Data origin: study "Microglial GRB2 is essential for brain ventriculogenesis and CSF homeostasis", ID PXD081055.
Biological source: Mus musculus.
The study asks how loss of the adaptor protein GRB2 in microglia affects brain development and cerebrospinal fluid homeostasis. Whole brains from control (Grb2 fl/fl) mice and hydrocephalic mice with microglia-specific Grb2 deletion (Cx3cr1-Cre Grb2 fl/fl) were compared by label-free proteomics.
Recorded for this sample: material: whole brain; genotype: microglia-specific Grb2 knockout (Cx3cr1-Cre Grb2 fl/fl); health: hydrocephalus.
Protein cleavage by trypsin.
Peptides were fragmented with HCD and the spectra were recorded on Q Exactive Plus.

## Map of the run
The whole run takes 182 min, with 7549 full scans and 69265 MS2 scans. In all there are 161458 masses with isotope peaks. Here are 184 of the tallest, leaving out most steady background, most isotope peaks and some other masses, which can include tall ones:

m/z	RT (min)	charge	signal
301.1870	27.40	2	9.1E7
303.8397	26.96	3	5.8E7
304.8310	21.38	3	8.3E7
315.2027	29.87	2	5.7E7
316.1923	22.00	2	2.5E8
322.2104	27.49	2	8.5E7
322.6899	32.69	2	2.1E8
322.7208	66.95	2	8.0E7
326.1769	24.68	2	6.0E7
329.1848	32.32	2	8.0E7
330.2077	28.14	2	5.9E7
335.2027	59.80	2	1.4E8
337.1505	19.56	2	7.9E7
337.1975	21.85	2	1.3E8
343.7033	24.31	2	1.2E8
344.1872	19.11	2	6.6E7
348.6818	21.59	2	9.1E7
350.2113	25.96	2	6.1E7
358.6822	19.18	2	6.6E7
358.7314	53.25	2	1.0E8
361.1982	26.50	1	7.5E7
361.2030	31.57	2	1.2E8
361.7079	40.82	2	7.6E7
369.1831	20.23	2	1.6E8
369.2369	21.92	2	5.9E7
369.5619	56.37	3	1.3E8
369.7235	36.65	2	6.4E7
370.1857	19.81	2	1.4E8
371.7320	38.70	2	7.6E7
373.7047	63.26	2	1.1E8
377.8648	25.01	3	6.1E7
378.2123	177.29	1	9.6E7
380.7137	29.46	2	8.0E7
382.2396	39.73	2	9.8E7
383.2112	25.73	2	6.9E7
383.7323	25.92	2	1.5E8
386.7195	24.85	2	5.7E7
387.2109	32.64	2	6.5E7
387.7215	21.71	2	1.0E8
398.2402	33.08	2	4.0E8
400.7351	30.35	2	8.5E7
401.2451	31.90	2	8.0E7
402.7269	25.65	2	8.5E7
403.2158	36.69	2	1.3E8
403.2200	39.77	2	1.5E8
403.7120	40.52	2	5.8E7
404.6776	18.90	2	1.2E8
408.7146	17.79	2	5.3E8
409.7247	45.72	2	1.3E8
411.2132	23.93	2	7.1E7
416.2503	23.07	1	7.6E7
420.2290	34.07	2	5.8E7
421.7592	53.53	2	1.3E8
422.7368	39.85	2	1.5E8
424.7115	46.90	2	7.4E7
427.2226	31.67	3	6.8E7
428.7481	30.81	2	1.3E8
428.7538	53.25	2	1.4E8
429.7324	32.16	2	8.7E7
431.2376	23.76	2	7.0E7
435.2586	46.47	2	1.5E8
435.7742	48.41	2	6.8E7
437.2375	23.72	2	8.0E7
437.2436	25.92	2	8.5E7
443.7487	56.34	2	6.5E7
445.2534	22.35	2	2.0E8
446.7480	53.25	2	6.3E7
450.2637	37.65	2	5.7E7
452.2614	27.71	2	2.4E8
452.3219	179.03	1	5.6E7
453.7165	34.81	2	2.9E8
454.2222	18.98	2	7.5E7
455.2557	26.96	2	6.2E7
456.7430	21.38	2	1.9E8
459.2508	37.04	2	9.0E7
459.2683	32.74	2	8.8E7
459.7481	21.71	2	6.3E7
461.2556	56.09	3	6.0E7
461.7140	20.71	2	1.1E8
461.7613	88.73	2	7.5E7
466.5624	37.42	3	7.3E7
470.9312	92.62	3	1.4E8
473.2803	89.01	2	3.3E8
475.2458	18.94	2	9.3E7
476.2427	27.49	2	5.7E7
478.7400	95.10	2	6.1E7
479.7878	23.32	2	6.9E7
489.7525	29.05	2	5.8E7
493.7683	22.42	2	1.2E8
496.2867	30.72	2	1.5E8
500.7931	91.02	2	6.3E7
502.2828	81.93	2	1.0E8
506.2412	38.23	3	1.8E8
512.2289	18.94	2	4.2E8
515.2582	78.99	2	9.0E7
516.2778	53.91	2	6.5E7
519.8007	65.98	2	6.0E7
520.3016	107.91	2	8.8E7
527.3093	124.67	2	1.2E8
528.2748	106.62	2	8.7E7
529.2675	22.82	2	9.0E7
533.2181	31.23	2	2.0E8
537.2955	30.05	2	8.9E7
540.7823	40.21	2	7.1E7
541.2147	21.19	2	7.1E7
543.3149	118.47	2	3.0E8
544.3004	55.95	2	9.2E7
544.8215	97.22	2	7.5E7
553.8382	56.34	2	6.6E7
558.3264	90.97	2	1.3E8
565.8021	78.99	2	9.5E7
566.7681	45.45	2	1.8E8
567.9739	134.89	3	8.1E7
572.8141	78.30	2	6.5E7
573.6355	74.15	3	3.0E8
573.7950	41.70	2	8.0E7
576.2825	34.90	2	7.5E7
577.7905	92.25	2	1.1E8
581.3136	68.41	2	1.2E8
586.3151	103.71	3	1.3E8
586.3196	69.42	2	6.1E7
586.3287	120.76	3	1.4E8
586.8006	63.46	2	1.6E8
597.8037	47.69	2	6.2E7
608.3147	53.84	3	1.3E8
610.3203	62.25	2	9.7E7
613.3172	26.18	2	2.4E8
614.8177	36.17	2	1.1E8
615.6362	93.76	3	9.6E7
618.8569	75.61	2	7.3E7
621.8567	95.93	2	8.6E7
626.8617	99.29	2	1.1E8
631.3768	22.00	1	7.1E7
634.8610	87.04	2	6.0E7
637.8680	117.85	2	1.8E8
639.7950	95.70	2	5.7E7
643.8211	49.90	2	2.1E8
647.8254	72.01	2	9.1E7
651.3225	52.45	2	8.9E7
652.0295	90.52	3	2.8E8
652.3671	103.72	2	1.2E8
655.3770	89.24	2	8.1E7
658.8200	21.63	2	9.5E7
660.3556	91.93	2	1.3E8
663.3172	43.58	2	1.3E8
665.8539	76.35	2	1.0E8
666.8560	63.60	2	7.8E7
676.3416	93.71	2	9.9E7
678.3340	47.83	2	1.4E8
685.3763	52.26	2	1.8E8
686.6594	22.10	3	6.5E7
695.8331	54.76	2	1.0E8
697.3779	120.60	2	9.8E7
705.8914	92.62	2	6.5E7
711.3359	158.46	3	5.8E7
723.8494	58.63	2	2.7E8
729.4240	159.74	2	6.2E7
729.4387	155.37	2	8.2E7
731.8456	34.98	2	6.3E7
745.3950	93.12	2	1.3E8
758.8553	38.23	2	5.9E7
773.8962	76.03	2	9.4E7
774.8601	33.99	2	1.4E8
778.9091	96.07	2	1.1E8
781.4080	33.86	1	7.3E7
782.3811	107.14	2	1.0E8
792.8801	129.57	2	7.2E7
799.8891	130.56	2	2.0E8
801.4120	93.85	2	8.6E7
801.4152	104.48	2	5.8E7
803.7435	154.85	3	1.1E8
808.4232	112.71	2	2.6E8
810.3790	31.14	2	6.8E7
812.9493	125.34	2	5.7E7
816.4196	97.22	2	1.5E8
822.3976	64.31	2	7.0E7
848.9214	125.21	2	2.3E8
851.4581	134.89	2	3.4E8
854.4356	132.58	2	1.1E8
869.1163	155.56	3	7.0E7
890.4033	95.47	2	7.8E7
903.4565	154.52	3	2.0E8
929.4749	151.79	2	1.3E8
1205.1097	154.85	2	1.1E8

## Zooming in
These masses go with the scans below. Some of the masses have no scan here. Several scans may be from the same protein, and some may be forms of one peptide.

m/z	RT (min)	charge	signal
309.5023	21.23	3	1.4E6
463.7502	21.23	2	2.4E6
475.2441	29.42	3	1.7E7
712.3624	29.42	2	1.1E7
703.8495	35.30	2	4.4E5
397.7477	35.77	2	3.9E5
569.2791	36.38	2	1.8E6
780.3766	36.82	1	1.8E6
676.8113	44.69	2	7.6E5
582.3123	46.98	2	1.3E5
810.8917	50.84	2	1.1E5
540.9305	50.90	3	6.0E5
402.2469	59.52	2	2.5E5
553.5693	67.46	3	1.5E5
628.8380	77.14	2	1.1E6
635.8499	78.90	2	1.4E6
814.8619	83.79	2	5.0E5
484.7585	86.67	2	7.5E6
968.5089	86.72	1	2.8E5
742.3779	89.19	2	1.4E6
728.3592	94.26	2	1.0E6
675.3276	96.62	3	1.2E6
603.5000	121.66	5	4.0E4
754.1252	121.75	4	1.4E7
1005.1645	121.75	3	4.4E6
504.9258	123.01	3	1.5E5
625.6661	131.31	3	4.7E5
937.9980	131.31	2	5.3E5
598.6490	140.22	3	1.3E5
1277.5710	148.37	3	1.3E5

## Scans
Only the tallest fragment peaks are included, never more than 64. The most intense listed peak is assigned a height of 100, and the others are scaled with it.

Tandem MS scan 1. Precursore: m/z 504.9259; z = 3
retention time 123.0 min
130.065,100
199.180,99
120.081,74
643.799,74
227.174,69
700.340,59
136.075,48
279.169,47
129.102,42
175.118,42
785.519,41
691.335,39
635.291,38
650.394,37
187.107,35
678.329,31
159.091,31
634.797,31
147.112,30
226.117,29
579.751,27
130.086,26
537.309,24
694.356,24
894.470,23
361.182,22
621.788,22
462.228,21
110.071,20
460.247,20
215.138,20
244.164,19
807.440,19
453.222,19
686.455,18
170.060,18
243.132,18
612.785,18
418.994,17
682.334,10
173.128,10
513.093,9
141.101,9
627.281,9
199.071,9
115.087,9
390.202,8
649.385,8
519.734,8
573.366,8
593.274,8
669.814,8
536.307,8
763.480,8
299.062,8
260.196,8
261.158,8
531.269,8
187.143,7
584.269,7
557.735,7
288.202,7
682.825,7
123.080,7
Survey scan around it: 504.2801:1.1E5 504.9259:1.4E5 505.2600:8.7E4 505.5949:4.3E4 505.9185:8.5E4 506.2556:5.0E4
Proposed sequence: ILTFDQLALESPK + a calcium ion in place of two protons (+37.947 Da) (site open), 0.90
Protein: Large ribosomal subunit protein eL18 (Rpl18, P35980)
Fragment annotation: 120.081: F immonium, 129.102: y1-H2O, 130.086: y1-NH3, 147.112: y1, 199.180: a2, 227.174: b2, 244.164: y2, 584.269: y10-H2O++, 593.274: y10++, 634.797: y11-H2O++, 635.291: y11-NH3++, 643.799: y11++, 691.335: y12-H2O++, 700.340: y12++

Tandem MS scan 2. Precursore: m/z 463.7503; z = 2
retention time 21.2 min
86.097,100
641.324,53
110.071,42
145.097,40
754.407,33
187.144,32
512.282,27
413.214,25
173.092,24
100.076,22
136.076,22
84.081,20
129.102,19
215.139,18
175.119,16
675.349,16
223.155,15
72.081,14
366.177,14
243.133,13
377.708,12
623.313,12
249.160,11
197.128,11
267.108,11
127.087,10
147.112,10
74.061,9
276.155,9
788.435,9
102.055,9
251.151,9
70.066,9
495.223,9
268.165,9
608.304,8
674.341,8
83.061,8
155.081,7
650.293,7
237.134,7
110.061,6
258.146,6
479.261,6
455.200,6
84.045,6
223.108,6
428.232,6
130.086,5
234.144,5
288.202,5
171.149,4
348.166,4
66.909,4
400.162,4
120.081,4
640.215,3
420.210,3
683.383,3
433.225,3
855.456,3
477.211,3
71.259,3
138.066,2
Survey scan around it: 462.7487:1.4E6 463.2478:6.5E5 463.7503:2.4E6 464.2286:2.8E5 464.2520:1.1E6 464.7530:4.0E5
Proposed sequence: ATIEVHEK, 0.99
Protein: Neural cell adhesion molecule L1-like protein (Chl1, P70232)
Fragment annotation: 72.081: V immonium, 74.061: T immonium, 84.045: E-H2O immonium, 84.081: K-NH3 immonium, 86.097: L/I immonium, 102.055: E immonium, 110.071: H immonium, 129.102: y1-H2O, 130.086: y1-NH3, 145.097: a2, 147.112: y1, 155.081: b2-H2O, 173.092: b2, 187.144: internal-TI-CO, 197.128: internal-TI-H2O, 215.139: internal-TI, 237.134: internal-VH, 243.133: internal-IE, 258.146: y2-H2O, 267.108: internal-HE, 268.165: b3-H2O, 276.155: y2, 348.166: internal-EVH-H2O, 366.177: internal-EVH, 377.708: y6++, 413.214: y3, 428.232: y7++, 479.261: internal-IEVH, 512.282: y4, 623.313: y5-H2O, 641.324: y5, 754.407: y6, 855.456: y7

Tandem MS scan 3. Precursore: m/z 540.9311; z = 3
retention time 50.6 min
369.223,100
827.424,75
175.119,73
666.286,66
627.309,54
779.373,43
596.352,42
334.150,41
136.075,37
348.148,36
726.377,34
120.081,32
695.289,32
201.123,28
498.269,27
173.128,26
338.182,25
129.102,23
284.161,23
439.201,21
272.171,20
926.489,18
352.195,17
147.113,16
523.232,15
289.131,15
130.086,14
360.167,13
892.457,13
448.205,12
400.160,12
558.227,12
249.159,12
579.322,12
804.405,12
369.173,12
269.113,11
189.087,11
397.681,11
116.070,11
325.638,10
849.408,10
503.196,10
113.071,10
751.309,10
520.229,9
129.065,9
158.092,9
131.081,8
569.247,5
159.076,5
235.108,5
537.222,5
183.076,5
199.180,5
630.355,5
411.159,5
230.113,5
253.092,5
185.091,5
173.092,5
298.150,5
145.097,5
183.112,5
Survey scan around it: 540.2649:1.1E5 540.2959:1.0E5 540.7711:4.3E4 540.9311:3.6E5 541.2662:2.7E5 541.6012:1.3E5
Proposed sequence: ASHDFHVTVEEPPR, 0.99
Protein: Neural cell adhesion molecule L1-like protein (Chl1, P70232)
Fragment annotation: 120.081: F immonium, 131.081: a2, 158.092: y1-NH3, 159.076: b2, 173.128: internal-VT-CO, 175.119: y1, 183.112: internal-VT-H2O, 201.123: internal-VT, 253.092: internal-HD, 272.171: y2, 338.182: internal-HVT, 348.148: b6++, 352.195: y3-NH3, 369.223: y3, 397.681: b7++, 400.160: internal-HDF, 411.159: b4, 439.201: b8-H2O++, 448.205: b8++, 498.269: y4, 537.222: internal-HDFH, 558.227: b5, 627.309: y5, 695.289: b6, 726.377: y6, 827.424: y7, 926.489: y8

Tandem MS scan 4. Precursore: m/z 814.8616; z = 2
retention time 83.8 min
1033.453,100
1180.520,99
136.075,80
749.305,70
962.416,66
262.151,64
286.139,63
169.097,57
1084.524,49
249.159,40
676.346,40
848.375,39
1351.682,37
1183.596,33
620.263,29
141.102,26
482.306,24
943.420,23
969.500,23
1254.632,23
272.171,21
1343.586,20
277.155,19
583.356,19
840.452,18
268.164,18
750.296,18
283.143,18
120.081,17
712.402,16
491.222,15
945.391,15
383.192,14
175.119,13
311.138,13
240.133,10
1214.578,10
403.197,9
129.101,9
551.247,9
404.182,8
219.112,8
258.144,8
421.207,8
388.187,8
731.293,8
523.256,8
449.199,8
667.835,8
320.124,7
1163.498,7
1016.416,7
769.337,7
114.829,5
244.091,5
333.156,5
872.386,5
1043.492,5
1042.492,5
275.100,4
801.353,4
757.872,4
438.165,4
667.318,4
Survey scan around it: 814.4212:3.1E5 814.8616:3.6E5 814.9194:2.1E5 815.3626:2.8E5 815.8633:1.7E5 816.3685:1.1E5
Proposed sequence: GDLYFANVEENDSR, 0.99
Protein: Neural cell adhesion molecule L1-like protein (Chl1, P70232)
Fragment annotation: 120.081: F immonium, 136.075: Y immonium, 175.119: y1, 219.112: internal-FA, 244.091: internal-EN, 258.144: a3, 262.151: y2, 283.143: internal-YF-CO, 286.139: b3, 311.138: internal-YF, 333.156: internal-FAN, 421.207: a4, 449.199: b4, 491.222: y4, 620.263: y5, 731.293: y6-H2O, 749.305: y6, 848.375: y7, 945.391: y8-NH3, 962.416: y8, 1033.453: y9, 1163.498: y10-NH3, 1180.520: y10, 1343.586: y11
Likely interfering peptide: LYPAVDEQETPLPR/2 at m/z 814.42, with 272.171: y2, 277.155: b2, 482.306: y4, 583.356: y5, 712.402: y6, 840.452: y7, 969.500: y8, 1084.524: y9, 1183.596: y10, 1254.632: y11, 1351.682: y12

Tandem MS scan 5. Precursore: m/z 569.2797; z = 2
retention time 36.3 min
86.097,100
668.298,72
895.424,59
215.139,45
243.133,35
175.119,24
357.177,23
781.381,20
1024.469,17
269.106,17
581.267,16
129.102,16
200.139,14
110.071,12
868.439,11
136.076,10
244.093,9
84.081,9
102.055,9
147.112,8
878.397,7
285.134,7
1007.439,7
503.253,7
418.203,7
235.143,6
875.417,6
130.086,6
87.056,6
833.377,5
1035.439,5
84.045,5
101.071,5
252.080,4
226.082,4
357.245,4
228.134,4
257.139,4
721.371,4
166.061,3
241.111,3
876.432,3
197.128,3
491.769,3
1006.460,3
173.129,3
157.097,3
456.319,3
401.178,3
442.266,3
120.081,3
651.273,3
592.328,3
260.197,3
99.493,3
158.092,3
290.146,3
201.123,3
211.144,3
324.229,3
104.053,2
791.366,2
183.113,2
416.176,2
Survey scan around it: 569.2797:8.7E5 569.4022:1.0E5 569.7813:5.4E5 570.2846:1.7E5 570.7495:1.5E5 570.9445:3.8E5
Proposed sequence: IENISYQDR, 0.99
Protein: Neural cell adhesion molecule L1-like protein (Chl1, P70232)
Fragment annotation: 84.045: E-H2O immonium, 86.097: L/I immonium, 87.056: N immonium, 101.071: Q immonium, 102.055: E immonium, 136.076: Y immonium, 158.092: y1-NH3, 173.129: internal-IS-CO, 175.119: y1, 183.113: internal-IS-H2O, 200.139: internal-NI-CO, 201.123: internal-IS, 215.139: a2, 226.082: internal-EN-H2O, 228.134: internal-NI, 243.133: b2, 244.093: internal-EN, 290.146: y2, 357.177: b3, 401.178: y3-NH3, 418.203: y3, 581.267: y4, 651.273: y5-NH3, 668.298: y5, 781.381: y6, 878.397: y7-NH3, 895.424: y7, 1006.460: y8-H2O, 1007.439: y8-NH3, 1024.469: y8
Likely interfering peptide: MHFESGSTLK/2 at m/z 568.77, with 147.112: y1, 260.197: y2, 269.106: b2, 416.176: b3, 592.328: y6, 721.371: y7, 868.439: y8

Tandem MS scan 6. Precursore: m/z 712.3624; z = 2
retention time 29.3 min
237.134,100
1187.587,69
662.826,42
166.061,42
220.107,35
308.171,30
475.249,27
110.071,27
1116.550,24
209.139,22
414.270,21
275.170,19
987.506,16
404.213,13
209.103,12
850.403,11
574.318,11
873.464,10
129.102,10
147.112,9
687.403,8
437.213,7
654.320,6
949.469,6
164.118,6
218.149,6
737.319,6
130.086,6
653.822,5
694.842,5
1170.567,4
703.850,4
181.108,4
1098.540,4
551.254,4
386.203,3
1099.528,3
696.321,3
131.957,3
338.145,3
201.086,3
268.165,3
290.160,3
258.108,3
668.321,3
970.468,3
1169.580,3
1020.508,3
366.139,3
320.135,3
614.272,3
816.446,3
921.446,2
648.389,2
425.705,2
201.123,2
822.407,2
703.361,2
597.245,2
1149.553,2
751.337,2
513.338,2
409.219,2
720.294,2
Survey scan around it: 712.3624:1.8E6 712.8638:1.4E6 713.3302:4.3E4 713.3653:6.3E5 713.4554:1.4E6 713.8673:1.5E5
Proposed sequence: VHAENGELVAEGAK, 0.99
Protein: Dihydropyrimidinase-related protein 5 (Dpysl5, Q9EQF6)
Fragment annotation: 110.071: H immonium, 129.102: y1-H2O, 130.086: y1-NH3, 147.112: y1, 181.108: internal-HA-CO, 201.086: internal-AE, 201.123: y2-NH3, 209.103: internal-HA, 209.139: a2, 218.149: y2, 237.134: b2, 258.108: internal-AEG, 275.170: y3, 290.160: b3-H2O, 308.171: b3, 320.135: internal-HAE-H2O, 338.145: internal-HAE, 386.203: y4-H2O, 404.213: y4, 409.219: a4, 425.705: b8++, 437.213: b4, 475.249: y5, 551.254: b5, 574.318: y6, 653.822: y13-H2O++, 654.320: y13-H2O++ 13C, 662.826: y13++, 687.403: y7, 703.361: prec-H2O++, 703.850: prec-NH3++, 720.294: b7-NH3, 737.319: b7, 816.446: y8, 822.407: a8, 850.403: b8, 873.464: y9, 949.469: b9, 987.506: y10, 1020.508: b10, 1098.540: y11-H2O, 1099.528: y11-NH3, 1116.550: y11, 1149.553: b11, 1169.580: y12-H2O, 1170.567: y12-NH3, 1187.587: y12

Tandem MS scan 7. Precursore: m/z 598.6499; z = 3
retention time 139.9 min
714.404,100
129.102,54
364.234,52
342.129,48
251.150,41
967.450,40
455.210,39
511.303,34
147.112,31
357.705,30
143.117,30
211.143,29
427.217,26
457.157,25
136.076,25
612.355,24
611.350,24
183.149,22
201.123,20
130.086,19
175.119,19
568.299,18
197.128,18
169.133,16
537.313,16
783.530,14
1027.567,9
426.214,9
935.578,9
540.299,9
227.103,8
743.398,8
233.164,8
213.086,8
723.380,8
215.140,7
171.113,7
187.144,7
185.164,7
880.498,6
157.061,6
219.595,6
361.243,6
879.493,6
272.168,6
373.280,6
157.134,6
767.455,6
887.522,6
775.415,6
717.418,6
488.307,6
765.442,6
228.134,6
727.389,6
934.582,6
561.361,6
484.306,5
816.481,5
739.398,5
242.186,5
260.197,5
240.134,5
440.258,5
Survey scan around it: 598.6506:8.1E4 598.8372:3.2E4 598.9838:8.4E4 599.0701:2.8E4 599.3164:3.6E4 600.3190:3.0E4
Proposed sequence: LHLFPDEDIPEDILK, 0.99
Protein: Large ribosomal subunit protein uL13m (Mrpl13, Q9D1P0)
Fragment annotation: 129.102: y1-H2O, 130.086: y1-NH3, 147.112: y1, 187.144: y3++, 242.186: y2-H2O, 251.150: b2, 260.197: y2, 342.129: internal-PDE, 357.705: y6++, 364.234: b3, 373.280: y3, 455.210: internal-EDIP, 457.157: internal-PDED, 488.307: y4, 511.303: b4, 568.299: internal-PEDIL, 714.404: y6, 723.380: b6, 967.450: b8

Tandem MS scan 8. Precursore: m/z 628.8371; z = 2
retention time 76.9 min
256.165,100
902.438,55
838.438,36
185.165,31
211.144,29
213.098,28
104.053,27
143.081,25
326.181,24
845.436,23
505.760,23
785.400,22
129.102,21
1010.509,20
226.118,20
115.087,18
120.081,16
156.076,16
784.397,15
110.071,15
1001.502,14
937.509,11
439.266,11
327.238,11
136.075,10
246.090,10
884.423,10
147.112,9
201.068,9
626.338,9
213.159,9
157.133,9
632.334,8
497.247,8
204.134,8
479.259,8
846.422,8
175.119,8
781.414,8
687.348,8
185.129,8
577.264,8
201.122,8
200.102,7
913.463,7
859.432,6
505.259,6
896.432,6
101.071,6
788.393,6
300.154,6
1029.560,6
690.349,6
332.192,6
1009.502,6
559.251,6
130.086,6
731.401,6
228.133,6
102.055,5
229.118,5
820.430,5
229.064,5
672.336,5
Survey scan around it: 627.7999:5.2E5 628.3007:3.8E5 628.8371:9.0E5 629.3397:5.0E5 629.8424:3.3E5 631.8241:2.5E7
Proposed sequence: AALVGGTTM(+15.99)IIGH, 0.99
Protein: Dihydropyrimidinase-related protein 5 (Dpysl5, Q9EQF6)
Fragment annotation: 104.053: M immonium, 110.071: H immonium, 115.087: a2, 143.081: b2, 156.076: y1, 157.133: internal-AL-CO, 185.129: internal-AL, 185.165: internal-LV-CO, 213.098: y2, 213.159: internal-LV, 256.165: b3, 326.181: y3, 439.266: y4, 687.348: y6, 781.414: y8-CH4SO, 788.393: y7, 838.438: y9-CH4SO, 884.423: y9-H2O, 902.438: y9, 937.509: y10-CH4SO, 1001.502: y10

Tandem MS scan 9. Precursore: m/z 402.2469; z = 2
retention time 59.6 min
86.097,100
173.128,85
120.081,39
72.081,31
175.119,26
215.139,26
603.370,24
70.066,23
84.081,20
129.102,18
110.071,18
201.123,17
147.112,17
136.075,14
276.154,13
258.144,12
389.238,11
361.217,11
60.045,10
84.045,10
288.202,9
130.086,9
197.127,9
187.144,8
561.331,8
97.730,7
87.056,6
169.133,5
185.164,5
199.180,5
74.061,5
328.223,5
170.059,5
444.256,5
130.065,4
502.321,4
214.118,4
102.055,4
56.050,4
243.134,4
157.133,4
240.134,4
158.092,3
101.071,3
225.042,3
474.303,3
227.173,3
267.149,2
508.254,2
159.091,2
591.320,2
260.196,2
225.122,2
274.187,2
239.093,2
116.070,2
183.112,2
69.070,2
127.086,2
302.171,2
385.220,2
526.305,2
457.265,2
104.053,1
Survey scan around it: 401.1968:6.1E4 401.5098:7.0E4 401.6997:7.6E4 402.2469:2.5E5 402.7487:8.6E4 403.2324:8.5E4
Proposed sequence: SLTLIEK, 0.95
Protein: Nesprin-1 (Syne1, Q6ZWR6) (or a close relative)
Fragment annotation: 60.045: a1, 74.061: T immonium, 84.045: E-H2O immonium, 84.081: K-NH3 immonium, 86.097: L/I immonium, 102.055: E immonium, 129.102: y1-H2O, 130.086: y1-NH3, 147.112: y1, 173.128: a2, 183.112: b2-H2O, 187.144: internal-LT-CO, 197.127: internal-LT-H2O, 199.180: internal-LI-CO, 201.123: b2, 215.139: internal-LT, 225.122: internal-IE-H2O, 227.173: internal-LI, 243.134: internal-IE, 258.144: y2-H2O, 276.154: y2, 302.171: b3, 328.223: internal-LTL, 389.238: y3, 457.265: internal-TLIE, 502.321: y4, 603.370: y5

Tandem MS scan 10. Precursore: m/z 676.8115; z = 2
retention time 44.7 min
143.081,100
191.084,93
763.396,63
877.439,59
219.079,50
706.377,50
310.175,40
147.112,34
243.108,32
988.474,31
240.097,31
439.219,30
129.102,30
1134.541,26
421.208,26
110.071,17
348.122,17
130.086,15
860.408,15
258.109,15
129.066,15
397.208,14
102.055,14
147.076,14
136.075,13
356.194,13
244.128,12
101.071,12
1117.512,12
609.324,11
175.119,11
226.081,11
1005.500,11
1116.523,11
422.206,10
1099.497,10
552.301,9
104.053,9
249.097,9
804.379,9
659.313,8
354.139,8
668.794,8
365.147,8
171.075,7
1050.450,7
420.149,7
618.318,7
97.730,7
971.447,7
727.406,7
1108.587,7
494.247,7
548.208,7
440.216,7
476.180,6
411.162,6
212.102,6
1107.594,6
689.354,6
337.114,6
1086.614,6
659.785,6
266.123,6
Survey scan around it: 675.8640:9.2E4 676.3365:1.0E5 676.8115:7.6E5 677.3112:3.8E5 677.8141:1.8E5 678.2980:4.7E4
Proposed sequence: SMEQNGPGLEYK, 0.99
Protein: Neural cell adhesion molecule L1-like protein (Chl1, P70232)
Fragment annotation: 101.071: Q immonium, 102.055: E immonium, 104.053: M immonium, 129.102: y1-H2O, 130.086: y1-NH3, 136.075: Y immonium, 147.112: y1, 191.084: a2, 212.102: internal-GPG, 219.079: b2, 240.097: internal-EQ-H2O, 243.108: internal-QN, 258.109: internal-EQ, 310.175: y2, 348.122: b3, 397.208: internal-PGLE, 421.208: y3-H2O, 439.219: y3, 476.180: b4, 494.247: y9-H2O++, 552.301: y4, 609.324: y5, 689.354: y6-NH3, 706.377: y6, 763.396: y7, 860.408: y8-NH3, 877.439: y8, 988.474: y9-NH3, 1005.500: y9, 1116.523: y10-H2O, 1117.512: y10-NH3, 1134.541: y10

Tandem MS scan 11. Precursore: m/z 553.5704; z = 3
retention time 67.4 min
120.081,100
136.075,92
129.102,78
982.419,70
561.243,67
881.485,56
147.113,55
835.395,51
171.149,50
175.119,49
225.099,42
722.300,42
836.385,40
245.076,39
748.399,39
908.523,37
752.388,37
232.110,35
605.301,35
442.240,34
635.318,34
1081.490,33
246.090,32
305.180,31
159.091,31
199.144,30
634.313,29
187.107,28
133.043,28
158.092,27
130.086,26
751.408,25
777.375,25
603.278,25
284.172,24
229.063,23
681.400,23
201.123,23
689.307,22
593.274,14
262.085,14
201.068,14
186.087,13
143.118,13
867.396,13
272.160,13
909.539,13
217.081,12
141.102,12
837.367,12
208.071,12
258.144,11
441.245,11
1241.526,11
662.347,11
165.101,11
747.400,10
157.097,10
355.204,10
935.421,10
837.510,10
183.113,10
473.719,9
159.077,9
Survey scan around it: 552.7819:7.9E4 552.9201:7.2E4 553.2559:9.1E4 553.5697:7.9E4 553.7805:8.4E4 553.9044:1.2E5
Proposed sequence: MNATC(+57.02)VDDFYHGTK, 0.99
Protein: Dihydropyrimidinase-related protein 5 (Dpysl5, Q9EQF6)
Fragment annotation: 120.081: F immonium, 129.102: y1-H2O, 130.086: y1-NH3, 133.043: C(cam) immonium, 136.075: Y immonium, 147.113: y1, 229.063: b2-NH3, 246.090: b2, 305.180: y3, 442.240: y4, 605.301: y5, 867.396: y7, 982.419: y8, 1081.490: y9, 1241.526: y10

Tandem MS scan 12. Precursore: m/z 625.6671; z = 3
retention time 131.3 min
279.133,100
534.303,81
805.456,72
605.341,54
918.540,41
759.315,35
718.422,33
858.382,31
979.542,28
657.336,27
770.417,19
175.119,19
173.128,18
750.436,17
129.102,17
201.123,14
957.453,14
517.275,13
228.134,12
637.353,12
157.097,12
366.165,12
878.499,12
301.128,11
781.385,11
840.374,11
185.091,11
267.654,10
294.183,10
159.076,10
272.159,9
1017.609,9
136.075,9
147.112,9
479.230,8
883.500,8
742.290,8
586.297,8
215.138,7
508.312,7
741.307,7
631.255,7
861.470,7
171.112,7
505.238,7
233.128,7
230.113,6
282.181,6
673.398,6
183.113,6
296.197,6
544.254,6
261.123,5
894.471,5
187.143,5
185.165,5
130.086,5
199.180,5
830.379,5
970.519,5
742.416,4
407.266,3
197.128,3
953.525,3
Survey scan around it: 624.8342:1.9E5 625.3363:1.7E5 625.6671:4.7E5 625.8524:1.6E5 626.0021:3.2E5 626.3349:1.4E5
Proposed sequence: VQGEETDVVLSLAPYVR, 0.99
Protein: Neural cell adhesion molecule L1-like protein (Chl1, P70232)
Fragment annotation: 136.075: Y immonium, 173.128: internal-LS-CO, 175.119: y1, 183.113: internal-LS-H2O, 201.123: internal-LS, 228.134: b2, 233.128: internal-PY-CO, 261.123: internal-PY, 267.654: y4++, 272.159: internal-SLA, 282.181: internal-LAP, 517.275: y4-NH3, 534.303: y4, 605.341: y5, 718.422: y6, 741.307: b7-H2O, 742.290: b7-NH3, 759.315: b7, 805.456: y7, 840.374: b8-H2O, 858.382: b8, 918.540: y8, 957.453: b9, 1017.609: y9

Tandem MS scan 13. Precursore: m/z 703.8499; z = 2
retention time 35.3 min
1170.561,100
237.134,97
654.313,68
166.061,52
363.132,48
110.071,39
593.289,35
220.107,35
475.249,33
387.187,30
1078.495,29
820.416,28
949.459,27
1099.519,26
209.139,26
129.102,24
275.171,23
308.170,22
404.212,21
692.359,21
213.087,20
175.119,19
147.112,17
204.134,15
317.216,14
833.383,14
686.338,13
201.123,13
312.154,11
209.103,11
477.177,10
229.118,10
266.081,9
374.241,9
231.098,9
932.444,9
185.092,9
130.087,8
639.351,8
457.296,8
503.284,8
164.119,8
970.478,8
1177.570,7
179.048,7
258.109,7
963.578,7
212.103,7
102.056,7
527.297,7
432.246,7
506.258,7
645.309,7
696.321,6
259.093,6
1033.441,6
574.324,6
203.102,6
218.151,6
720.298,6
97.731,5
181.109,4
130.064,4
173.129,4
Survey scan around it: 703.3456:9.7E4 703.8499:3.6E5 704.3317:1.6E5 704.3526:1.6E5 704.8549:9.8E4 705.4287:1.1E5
Compared with scan 6, this peptide measures about 17.02 Da lighter. Recurring here: scan 6's b2, b3, y1, y2, y3, y4, y5 and y6. Moved by the same mass: scan 6's b7 to 720.298, b8 to 833.383, b9 to 932.444, y10 to 970.478, y11 to 1099.519.
Proposed sequence: VHAEN(-17.03)GELVAEGAK, 0.70
Protein: Dihydropyrimidinase-related protein 5 (Dpysl5, Q9EQF6), if the peptide is right
Fragment annotation: 102.056: E immonium, 110.071: H immonium, 129.102: y1-H2O, 130.087: y1-NH3, 147.112: y1, 181.109: internal-HA-CO, 201.123: y2-NH3, 209.103: internal-HA, 209.139: a2, 218.151: y2, 237.134: b2, 258.109: internal-AEG, 275.171: y3, 308.170: b3, 387.187: y4-NH3, 404.212: y4, 475.249: y5, 574.324: y6, 645.309: y13-H2O++, 654.313: y13++, 720.298: b7, 833.383: b8, 932.444: b9, 970.478: y10, 1099.519: y11, 1170.561: y12

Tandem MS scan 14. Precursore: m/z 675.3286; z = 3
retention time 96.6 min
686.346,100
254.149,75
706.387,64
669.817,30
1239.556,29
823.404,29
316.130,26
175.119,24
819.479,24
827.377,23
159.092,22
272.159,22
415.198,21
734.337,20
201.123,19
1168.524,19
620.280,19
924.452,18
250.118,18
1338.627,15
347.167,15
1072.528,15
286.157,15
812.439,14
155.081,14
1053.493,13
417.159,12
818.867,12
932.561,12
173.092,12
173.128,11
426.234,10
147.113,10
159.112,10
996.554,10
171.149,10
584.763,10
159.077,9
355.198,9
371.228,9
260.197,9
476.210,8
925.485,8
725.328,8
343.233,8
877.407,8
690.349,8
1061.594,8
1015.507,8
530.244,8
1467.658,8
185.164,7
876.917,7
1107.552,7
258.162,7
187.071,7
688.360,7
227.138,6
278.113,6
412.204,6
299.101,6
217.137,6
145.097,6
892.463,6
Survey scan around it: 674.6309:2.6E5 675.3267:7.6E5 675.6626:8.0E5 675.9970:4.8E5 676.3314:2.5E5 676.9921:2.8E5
Proposed sequence: ATVVWEVADETHPLEGDR, 0.99
Protein: Neural cell adhesion molecule L1-like protein (Chl1, P70232)
Fragment annotation: 145.097: a2, 155.081: b2-H2O, 159.077: internal-AD-CO, 159.092: W immonium, 173.092: b2, 173.128: internal-TV-CO, 175.119: y1, 187.071: internal-AD, 201.123: internal-TV, 254.149: b3-H2O, 258.162: internal-VW-CO, 272.159: b3, 286.157: internal-VW, 316.130: internal-WE, 343.233: a4, 347.167: y3, 371.228: b4, 412.204: y7++, 415.198: internal-VWE, 417.159: internal-ADET, 476.210: y4, 584.763: y10++, 620.280: y11++, 669.817: b12++, 686.346: b6, 725.328: y13-H2O++, 734.337: y13++, 818.867: y14-NH3++, 823.404: y7, 827.377: y14++, 876.917: y15++, 924.452: y8, 1053.493: y9, 1168.524: y10, 1239.556: y11, 1338.627: b12, 1467.658: y13

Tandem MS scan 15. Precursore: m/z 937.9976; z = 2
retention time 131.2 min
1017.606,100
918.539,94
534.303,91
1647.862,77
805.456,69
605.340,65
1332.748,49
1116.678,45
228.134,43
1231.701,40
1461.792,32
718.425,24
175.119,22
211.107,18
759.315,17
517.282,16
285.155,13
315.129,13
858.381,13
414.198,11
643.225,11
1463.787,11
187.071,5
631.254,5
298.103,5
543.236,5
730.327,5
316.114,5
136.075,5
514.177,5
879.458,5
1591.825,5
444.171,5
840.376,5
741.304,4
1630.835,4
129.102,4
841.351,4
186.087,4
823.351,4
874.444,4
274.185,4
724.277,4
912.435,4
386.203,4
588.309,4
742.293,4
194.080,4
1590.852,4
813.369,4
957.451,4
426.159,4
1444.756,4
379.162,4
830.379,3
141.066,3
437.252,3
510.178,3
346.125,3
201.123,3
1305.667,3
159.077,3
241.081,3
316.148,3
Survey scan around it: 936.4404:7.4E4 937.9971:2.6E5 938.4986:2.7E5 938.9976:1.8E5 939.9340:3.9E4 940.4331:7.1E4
Same neutral mass as scan 12, in a different charge state and at about the same time. Shared peaks include that scan's b9, y1, y4, y5, y6, y7, y8 and y9.
Proposed sequence: VQGEETDVVLSLAPYVR, 0.99
Protein: Neural cell adhesion molecule L1-like protein (Chl1, P70232)
Fragment annotation: 136.075: Y immonium, 159.077: internal-GE-CO, 175.119: y1, 186.087: internal-QG, 187.071: internal-GE, 201.123: internal-LS, 211.107: b2-NH3, 228.134: b2, 274.185: y2, 285.155: b3, 298.103: internal-GEE-H2O, 315.129: internal-QGE, 316.114: internal-GEE, 316.148: internal-TDV, 346.125: internal-ETD, 386.203: a4, 414.198: b4, 437.252: y3, 444.171: internal-QGEE, 534.303: y4, 543.236: b5, 588.309: y5-NH3, 605.340: y5, 718.425: y6, 741.304: b7-H2O, 742.293: b7-NH3, 759.315: b7, 805.456: y7, 840.376: b8-H2O, 841.351: b8-NH3, 858.381: b8, 879.458: y16-H2O++, 918.539: y8, 957.451: b9, 1017.606: y9, 1116.678: y10, 1231.701: y11, 1332.748: y12, 1444.756: y13-NH3, 1461.792: y13, 1630.835: y15-NH3, 1647.862: y15

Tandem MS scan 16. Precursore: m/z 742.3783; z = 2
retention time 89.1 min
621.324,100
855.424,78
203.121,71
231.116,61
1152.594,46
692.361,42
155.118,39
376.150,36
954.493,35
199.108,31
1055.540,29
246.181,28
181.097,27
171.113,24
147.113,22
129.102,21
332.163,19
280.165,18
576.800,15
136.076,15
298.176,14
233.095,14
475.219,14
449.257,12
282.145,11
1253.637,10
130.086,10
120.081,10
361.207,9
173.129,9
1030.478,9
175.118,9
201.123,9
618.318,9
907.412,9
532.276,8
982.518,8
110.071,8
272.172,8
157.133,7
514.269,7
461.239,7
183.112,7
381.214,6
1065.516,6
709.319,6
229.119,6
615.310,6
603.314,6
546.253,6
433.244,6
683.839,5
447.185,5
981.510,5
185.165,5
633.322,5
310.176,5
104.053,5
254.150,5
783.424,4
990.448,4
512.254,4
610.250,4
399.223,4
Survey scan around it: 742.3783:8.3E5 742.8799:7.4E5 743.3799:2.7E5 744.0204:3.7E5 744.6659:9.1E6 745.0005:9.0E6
Proposed sequence: VMTPTVYAPYDVK, 0.99
Protein: Neural cell adhesion molecule L1-like protein (Chl1, P70232)
Fragment annotation: 104.053: M immonium, 129.102: y1-H2O, 130.086: y1-NH3, 136.076: Y immonium, 147.113: y1, 171.113: internal-TP-CO, 173.129: internal-TV-CO, 181.097: internal-TP-H2O, 183.112: internal-TV-H2O, 199.108: internal-TP, 201.123: internal-TV, 203.121: a2, 231.116: b2, 233.095: internal-MT, 246.181: y2, 280.165: internal-PTV-H2O, 298.176: internal-PTV, 332.163: b3, 361.207: y3, 376.150: internal-PYD, 399.223: internal-TPTV, 447.185: internal-APYD, 461.239: internal-PTVY, 475.219: internal-PYDV, 512.254: b5-H2O, 532.276: internal-PTVYA, 576.800: y10++, 603.314: y5-H2O, 618.318: y11-H2O++, 621.324: y5, 683.839: y12-H2O++, 692.361: y6, 855.424: y7, 954.493: y8, 1055.540: y9, 1152.594: y10, 1253.637: y11

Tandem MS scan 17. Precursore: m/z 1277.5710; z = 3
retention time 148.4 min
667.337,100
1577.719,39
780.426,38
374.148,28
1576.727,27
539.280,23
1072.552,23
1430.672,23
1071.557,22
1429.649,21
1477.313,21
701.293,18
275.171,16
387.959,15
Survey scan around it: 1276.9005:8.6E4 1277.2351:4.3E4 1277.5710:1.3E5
Proposed sequence: NMQPTESADSLVEYGEGDQSIFNEDGSFIGAYTGAK picked at isotope +3, 0.90
Protein: Neural cell adhesion molecule L1-like protein (Chl1, P70232)
Fragment annotation: 275.171: y3, 374.148: b3, 539.280: y5, 667.337: y7, 701.293: b6, 780.426: y8, 1071.557: y11, 1072.552: y11 13C, 1429.649: y14, 1576.727: y15, 1577.719: y15 13C

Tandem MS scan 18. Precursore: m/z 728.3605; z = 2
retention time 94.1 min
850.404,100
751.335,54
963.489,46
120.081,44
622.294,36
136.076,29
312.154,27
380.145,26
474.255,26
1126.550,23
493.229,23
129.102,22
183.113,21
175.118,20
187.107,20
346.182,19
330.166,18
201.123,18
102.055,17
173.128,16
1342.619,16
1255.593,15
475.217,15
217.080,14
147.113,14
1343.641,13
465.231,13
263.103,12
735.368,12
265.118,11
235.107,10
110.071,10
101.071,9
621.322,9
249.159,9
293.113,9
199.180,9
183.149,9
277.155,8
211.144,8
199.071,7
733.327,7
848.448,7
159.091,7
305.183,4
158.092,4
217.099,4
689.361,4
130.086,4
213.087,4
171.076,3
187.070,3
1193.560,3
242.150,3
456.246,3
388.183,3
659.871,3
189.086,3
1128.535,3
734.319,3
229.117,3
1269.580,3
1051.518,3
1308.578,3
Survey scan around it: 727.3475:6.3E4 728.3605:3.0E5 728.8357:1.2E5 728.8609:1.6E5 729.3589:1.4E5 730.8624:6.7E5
Proposed sequence: ISEYIVEFEGNR, 0.99
Protein: Neural cell adhesion molecule L1-like protein (Chl1, P70232)
Fragment annotation: 102.055: E immonium, 120.081: F immonium, 136.076: Y immonium, 158.092: y1-NH3, 173.128: a2, 175.118: y1, 183.113: b2-H2O, 187.070: internal-EG, 189.086: internal-SE-CO, 199.071: internal-SE-H2O, 201.123: b2, 217.080: internal-SE, 229.117: internal-VE, 249.159: internal-YI-CO, 265.118: internal-EY-CO, 277.155: internal-YI, 293.113: internal-EY, 312.154: b3-H2O, 330.166: b3, 346.182: y3, 380.145: internal-SEY, 465.231: a4, 493.229: b4, 622.294: y5, 733.327: y6-H2O, 751.335: y6, 850.404: y7, 963.489: y8, 1126.550: y9, 1255.593: y10, 1342.619: y11
Likely interfering peptide: FDTDELNFPTEK/2 at m/z 728.34, with 147.113: y1, 263.103: b2, 474.255: y4, 621.322: y5, 735.368: y6, 848.448: y7, 1193.560: y10

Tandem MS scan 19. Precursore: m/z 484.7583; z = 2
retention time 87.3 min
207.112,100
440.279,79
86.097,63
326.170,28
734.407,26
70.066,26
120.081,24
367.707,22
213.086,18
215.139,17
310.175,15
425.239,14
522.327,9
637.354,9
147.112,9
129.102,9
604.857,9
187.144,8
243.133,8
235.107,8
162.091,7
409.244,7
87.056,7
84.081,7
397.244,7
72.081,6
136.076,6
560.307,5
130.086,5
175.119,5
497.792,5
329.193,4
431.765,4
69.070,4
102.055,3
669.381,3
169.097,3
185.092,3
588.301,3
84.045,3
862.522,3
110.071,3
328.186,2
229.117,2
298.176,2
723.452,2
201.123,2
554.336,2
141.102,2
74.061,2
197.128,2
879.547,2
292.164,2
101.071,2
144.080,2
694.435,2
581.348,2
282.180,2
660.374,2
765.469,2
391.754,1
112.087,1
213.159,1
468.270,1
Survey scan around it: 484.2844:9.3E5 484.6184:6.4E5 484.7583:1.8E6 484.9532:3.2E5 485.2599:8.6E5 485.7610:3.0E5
Proposed sequence: SFPDIVYK, 0.99
Protein: Dihydropyrimidinase-related protein 5 (Dpysl5, Q9EQF6)
Fragment annotation: 70.066: P immonium, 72.081: V immonium, 84.081: K-NH3 immonium, 86.097: L/I immonium, 120.081: F immonium, 129.102: y1-H2O, 130.086: y1-NH3, 136.076: Y immonium, 147.112: y1, 185.092: internal-PD-CO, 201.123: internal-DI-CO, 207.112: a2, 213.086: internal-PD, 213.159: internal-IV, 229.117: internal-DI, 235.107: b2, 292.164: y2-H2O, 310.175: y2, 326.170: internal-PDI, 328.186: internal-DIV, 367.707: y6++, 409.244: y3, 425.239: internal-PDIV, 522.327: y4, 588.301: internal-PDIVY, 637.354: y5, 734.407: y6

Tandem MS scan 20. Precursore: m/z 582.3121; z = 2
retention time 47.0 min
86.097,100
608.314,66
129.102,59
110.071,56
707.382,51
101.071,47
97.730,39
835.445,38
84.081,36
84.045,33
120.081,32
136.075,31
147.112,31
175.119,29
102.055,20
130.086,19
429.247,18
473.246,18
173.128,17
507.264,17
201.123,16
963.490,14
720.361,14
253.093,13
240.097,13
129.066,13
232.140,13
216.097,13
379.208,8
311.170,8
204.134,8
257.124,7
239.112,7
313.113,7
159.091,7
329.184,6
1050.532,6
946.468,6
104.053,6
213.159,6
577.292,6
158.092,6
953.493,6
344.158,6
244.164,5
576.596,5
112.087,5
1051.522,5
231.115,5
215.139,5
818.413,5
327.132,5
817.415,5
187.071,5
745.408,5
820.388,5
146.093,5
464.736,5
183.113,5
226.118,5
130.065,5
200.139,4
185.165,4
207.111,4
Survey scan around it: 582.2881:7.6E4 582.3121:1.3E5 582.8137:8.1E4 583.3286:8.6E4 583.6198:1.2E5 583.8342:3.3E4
Proposed sequence: LSQQVTQFGR, 0.99
Protein: Nesprin-1 (Syne1, Q6ZWR6)
Fragment annotation: 84.045: Q-NH3 immonium, 86.097: L/I immonium, 101.071: Q immonium, 112.087: R-NH3 immonium, 120.081: F immonium, 158.092: y1-NH3, 173.128: a2, 175.119: y1, 183.113: b2-H2O, 201.123: b2, 216.097: internal-SQ, 232.140: y2, 257.124: internal-QQ, 311.170: b3-H2O, 329.184: b3, 344.158: internal-SQQ, 379.208: y3, 473.246: y8-H2O++, 507.264: y4, 608.314: y5, 707.382: y6, 818.413: y7-NH3, 835.445: y7, 946.468: y8-NH3, 963.490: y8, 1050.532: y9

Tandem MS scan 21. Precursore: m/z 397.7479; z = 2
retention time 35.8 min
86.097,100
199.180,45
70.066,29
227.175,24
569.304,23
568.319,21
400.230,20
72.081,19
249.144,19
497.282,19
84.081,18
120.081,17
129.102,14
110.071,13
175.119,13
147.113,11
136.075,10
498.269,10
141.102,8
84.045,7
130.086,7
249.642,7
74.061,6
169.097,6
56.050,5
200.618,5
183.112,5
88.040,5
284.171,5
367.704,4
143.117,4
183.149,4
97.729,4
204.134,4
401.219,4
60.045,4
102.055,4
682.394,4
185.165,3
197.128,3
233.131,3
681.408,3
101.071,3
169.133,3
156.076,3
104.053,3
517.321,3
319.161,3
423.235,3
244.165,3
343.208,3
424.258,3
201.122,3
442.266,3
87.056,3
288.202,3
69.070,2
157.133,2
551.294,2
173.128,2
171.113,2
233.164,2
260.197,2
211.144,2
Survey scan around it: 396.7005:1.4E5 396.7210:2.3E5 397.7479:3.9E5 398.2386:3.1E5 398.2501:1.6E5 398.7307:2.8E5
Proposed sequence: ILAPPGGR(+14.02), 0.30
Protein: Dihydropyrimidinase-related protein 5 (Dpysl5, Q9EQF6), if the peptide is right
Fragment annotation: 70.066: P immonium, 86.097: L/I immonium, 141.102: internal-AP-CO, 169.097: internal-AP, 199.180: a2, 200.618: y4++, 201.122: y4++ 13C, 227.175: b2, 249.144: y5++, 400.230: y4, 497.282: y5, 551.294: y6-NH3, 568.319: y6, 681.408: y7

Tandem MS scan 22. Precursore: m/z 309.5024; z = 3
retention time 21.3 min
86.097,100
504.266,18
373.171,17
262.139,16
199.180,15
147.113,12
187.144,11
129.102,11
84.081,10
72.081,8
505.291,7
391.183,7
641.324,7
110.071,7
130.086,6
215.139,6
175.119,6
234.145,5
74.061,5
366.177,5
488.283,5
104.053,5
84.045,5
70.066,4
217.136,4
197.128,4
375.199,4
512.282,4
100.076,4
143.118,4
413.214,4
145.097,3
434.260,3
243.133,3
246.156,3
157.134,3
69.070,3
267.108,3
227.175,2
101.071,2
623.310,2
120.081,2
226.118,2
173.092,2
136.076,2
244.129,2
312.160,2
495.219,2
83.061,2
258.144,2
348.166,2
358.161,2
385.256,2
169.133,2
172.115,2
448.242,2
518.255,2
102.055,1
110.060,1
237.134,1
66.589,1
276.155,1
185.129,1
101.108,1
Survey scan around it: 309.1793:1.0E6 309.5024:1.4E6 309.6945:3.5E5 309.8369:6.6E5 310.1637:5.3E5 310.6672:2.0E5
The same neutral mass as scan 2, at another charge and at about the same time. Recurring here: scan 2's b2, y1, y2, y3, y4 and y5.
Proposed sequence: ATIEVHEK, 0.99
Protein: Neural cell adhesion molecule L1-like protein (Chl1, P70232)
Fragment annotation: 72.081: V immonium, 74.061: y1++, 84.045: E-H2O immonium, 84.081: K-NH3 immonium, 86.097: L/I immonium, 101.108: K immonium, 102.055: E immonium, 110.071: H immonium, 129.102: y1-H2O, 130.086: y1-NH3, 145.097: a2, 147.113: y1, 173.092: b2, 187.144: internal-TI-CO, 197.128: internal-TI-H2O, 215.139: internal-TI, 237.134: internal-VH, 243.133: internal-IE, 258.144: y2-H2O, 267.108: internal-HE, 276.155: y2, 312.160: y5-H2O++, 348.166: internal-EVH-H2O, 366.177: internal-EVH, 413.214: y3, 495.219: internal-EVHE, 512.282: y4, 623.310: y5-H2O, 641.324: y5

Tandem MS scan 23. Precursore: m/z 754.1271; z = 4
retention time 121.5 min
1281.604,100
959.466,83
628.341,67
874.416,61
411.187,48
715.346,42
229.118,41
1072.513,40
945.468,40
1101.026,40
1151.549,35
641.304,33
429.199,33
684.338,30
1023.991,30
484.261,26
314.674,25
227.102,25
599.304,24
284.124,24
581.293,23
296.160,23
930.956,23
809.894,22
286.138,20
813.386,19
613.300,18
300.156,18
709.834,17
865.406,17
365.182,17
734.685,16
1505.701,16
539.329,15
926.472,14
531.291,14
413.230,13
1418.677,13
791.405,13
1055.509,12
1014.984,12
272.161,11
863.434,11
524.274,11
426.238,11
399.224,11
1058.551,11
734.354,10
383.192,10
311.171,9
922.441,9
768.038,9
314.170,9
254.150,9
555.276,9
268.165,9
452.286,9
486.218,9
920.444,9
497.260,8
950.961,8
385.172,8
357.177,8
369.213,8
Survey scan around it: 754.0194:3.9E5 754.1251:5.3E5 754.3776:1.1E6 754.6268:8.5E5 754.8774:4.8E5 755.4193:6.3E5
Proposed sequence: EALDLGITGPEGIEISHPEELEAEATHR, 0.99
Protein: Dihydropyrimidinase-related protein 5 (Dpysl5, Q9EQF6)
Fragment annotation: 227.102: internal-PE, 229.118: internal-LD, 254.150: internal-GIT-H2O, 272.161: internal-GIT, 284.124: internal-GPE, 286.138: internal-DLG, 296.160: b3-H2O, 300.156: internal-ALD, 314.170: b3, 369.213: internal-ITGP, 385.172: internal-TGPE, 399.224: internal-LDLG, 411.187: b4-H2O, 413.230: y3, 429.199: b4, 484.261: y4, 524.274: b5-H2O, 581.293: b6-H2O, 599.304: b6, 613.300: y5, 641.304: y11++, 684.338: y6, 709.834: y12++, 715.346: y19+++, 734.354: y20+++, 734.685: y20+++ 13C, 768.038: y21+++, 809.894: y14++, 813.386: y7, 865.406: y15-H2O++, 874.416: y15++, 922.441: y16-NH3++, 926.472: y8, 930.956: y16++, 950.961: y17-NH3++, 959.466: y17++, 1014.984: y18-H2O++, 1023.991: y18++, 1055.509: y9, 1072.513: y19++, 1101.026: y20++, 1151.549: y21++, 1281.604: y11, 1418.677: y12, 1505.701: y13

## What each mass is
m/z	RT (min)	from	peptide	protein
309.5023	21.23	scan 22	ATIEVHEK	Chl1
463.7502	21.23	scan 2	ATIEVHEK	Chl1
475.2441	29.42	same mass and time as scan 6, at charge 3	VHAENGELVAEGAK	Dpysl5
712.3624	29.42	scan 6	VHAENGELVAEGAK	Dpysl5
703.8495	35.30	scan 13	VHAEN(-17.03)GELVAEGAK (uncertain)	Dpysl5, if the peptide is right
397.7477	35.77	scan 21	ILAPPGGR(+14.02) (only a guess)	Dpysl5, if the peptide is right
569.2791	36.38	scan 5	IENISYQDR	Chl1
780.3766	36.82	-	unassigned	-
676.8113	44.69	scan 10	SMEQNGPGLEYK	Chl1
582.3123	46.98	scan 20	LSQQVTQFGR	Syne1
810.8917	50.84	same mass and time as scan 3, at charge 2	ASHDFHVTVEEPPR	Chl1
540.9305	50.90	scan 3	ASHDFHVTVEEPPR	Chl1
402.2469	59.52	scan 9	SLTLIEK	Syne1 (or a close relative)
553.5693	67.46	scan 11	MNATC(+57.02)VDDFYHGTK	Dpysl5
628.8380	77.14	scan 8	AALVGGTTM(+15.99)IIGH	Dpysl5
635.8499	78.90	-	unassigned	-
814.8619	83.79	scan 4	GDLYFANVEENDSR	Chl1
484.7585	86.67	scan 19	SFPDIVYK	Dpysl5
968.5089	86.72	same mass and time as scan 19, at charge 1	SFPDIVYK	Dpysl5
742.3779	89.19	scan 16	VMTPTVYAPYDVK	Chl1
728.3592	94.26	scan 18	ISEYIVEFEGNR	Chl1
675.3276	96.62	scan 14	ATVVWEVADETHPLEGDR	Chl1
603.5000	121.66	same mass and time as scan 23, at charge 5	EALDLGITGPEGIEISHPEELEAEATHR	Dpysl5
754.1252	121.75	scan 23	EALDLGITGPEGIEISHPEELEAEATHR	Dpysl5
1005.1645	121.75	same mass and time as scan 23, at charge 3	EALDLGITGPEGIEISHPEELEAEATHR	Dpysl5
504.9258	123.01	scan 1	ILTFDQLALESPK and a calcium ion in place of two protons (+37.947 Da), position not fixed by the fragments	Rpl18
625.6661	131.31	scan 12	VQGEETDVVLSLAPYVR	Chl1
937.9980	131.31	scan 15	VQGEETDVVLSLAPYVR	Chl1
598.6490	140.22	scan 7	LHLFPDEDIPEDILK	Mrpl13
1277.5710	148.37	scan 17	NMQPTESADSLVEYGEGDQSIFNEDGSFIGAYTGAK picked at isotope +3	Chl1

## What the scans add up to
- Scans 2, 3, 4, 5, 10, 12, 14, 15, 16, 17, 18 and 22: 10 peptides of Neural cell adhesion molecule L1-like protein (Chl1, P70232). These scans cover residues 186-199, 286-293, 297-305, 319-332, 453-470, 642-653, 665-681, 737-748, 772-784 and 1155-1190 of its 1209 residues.
- Scans 6, 8, 11, 19 and 23: 5 peptides of Dihydropyrimidinase-related protein 5 (Dpysl5, Q9EQF6). These scans cover residues 74-100, 190-231 and 466-473 of its 564 residues. Scans 13 and 21 may belong here too.
- Scans 9 and 20: 2 peptides of Nesprin-1 (Syne1, Q6ZWR6). These scans cover residues 868-874 and 5600-5609 of its 8799 residues. 1 of the peptides could also come from a close relative.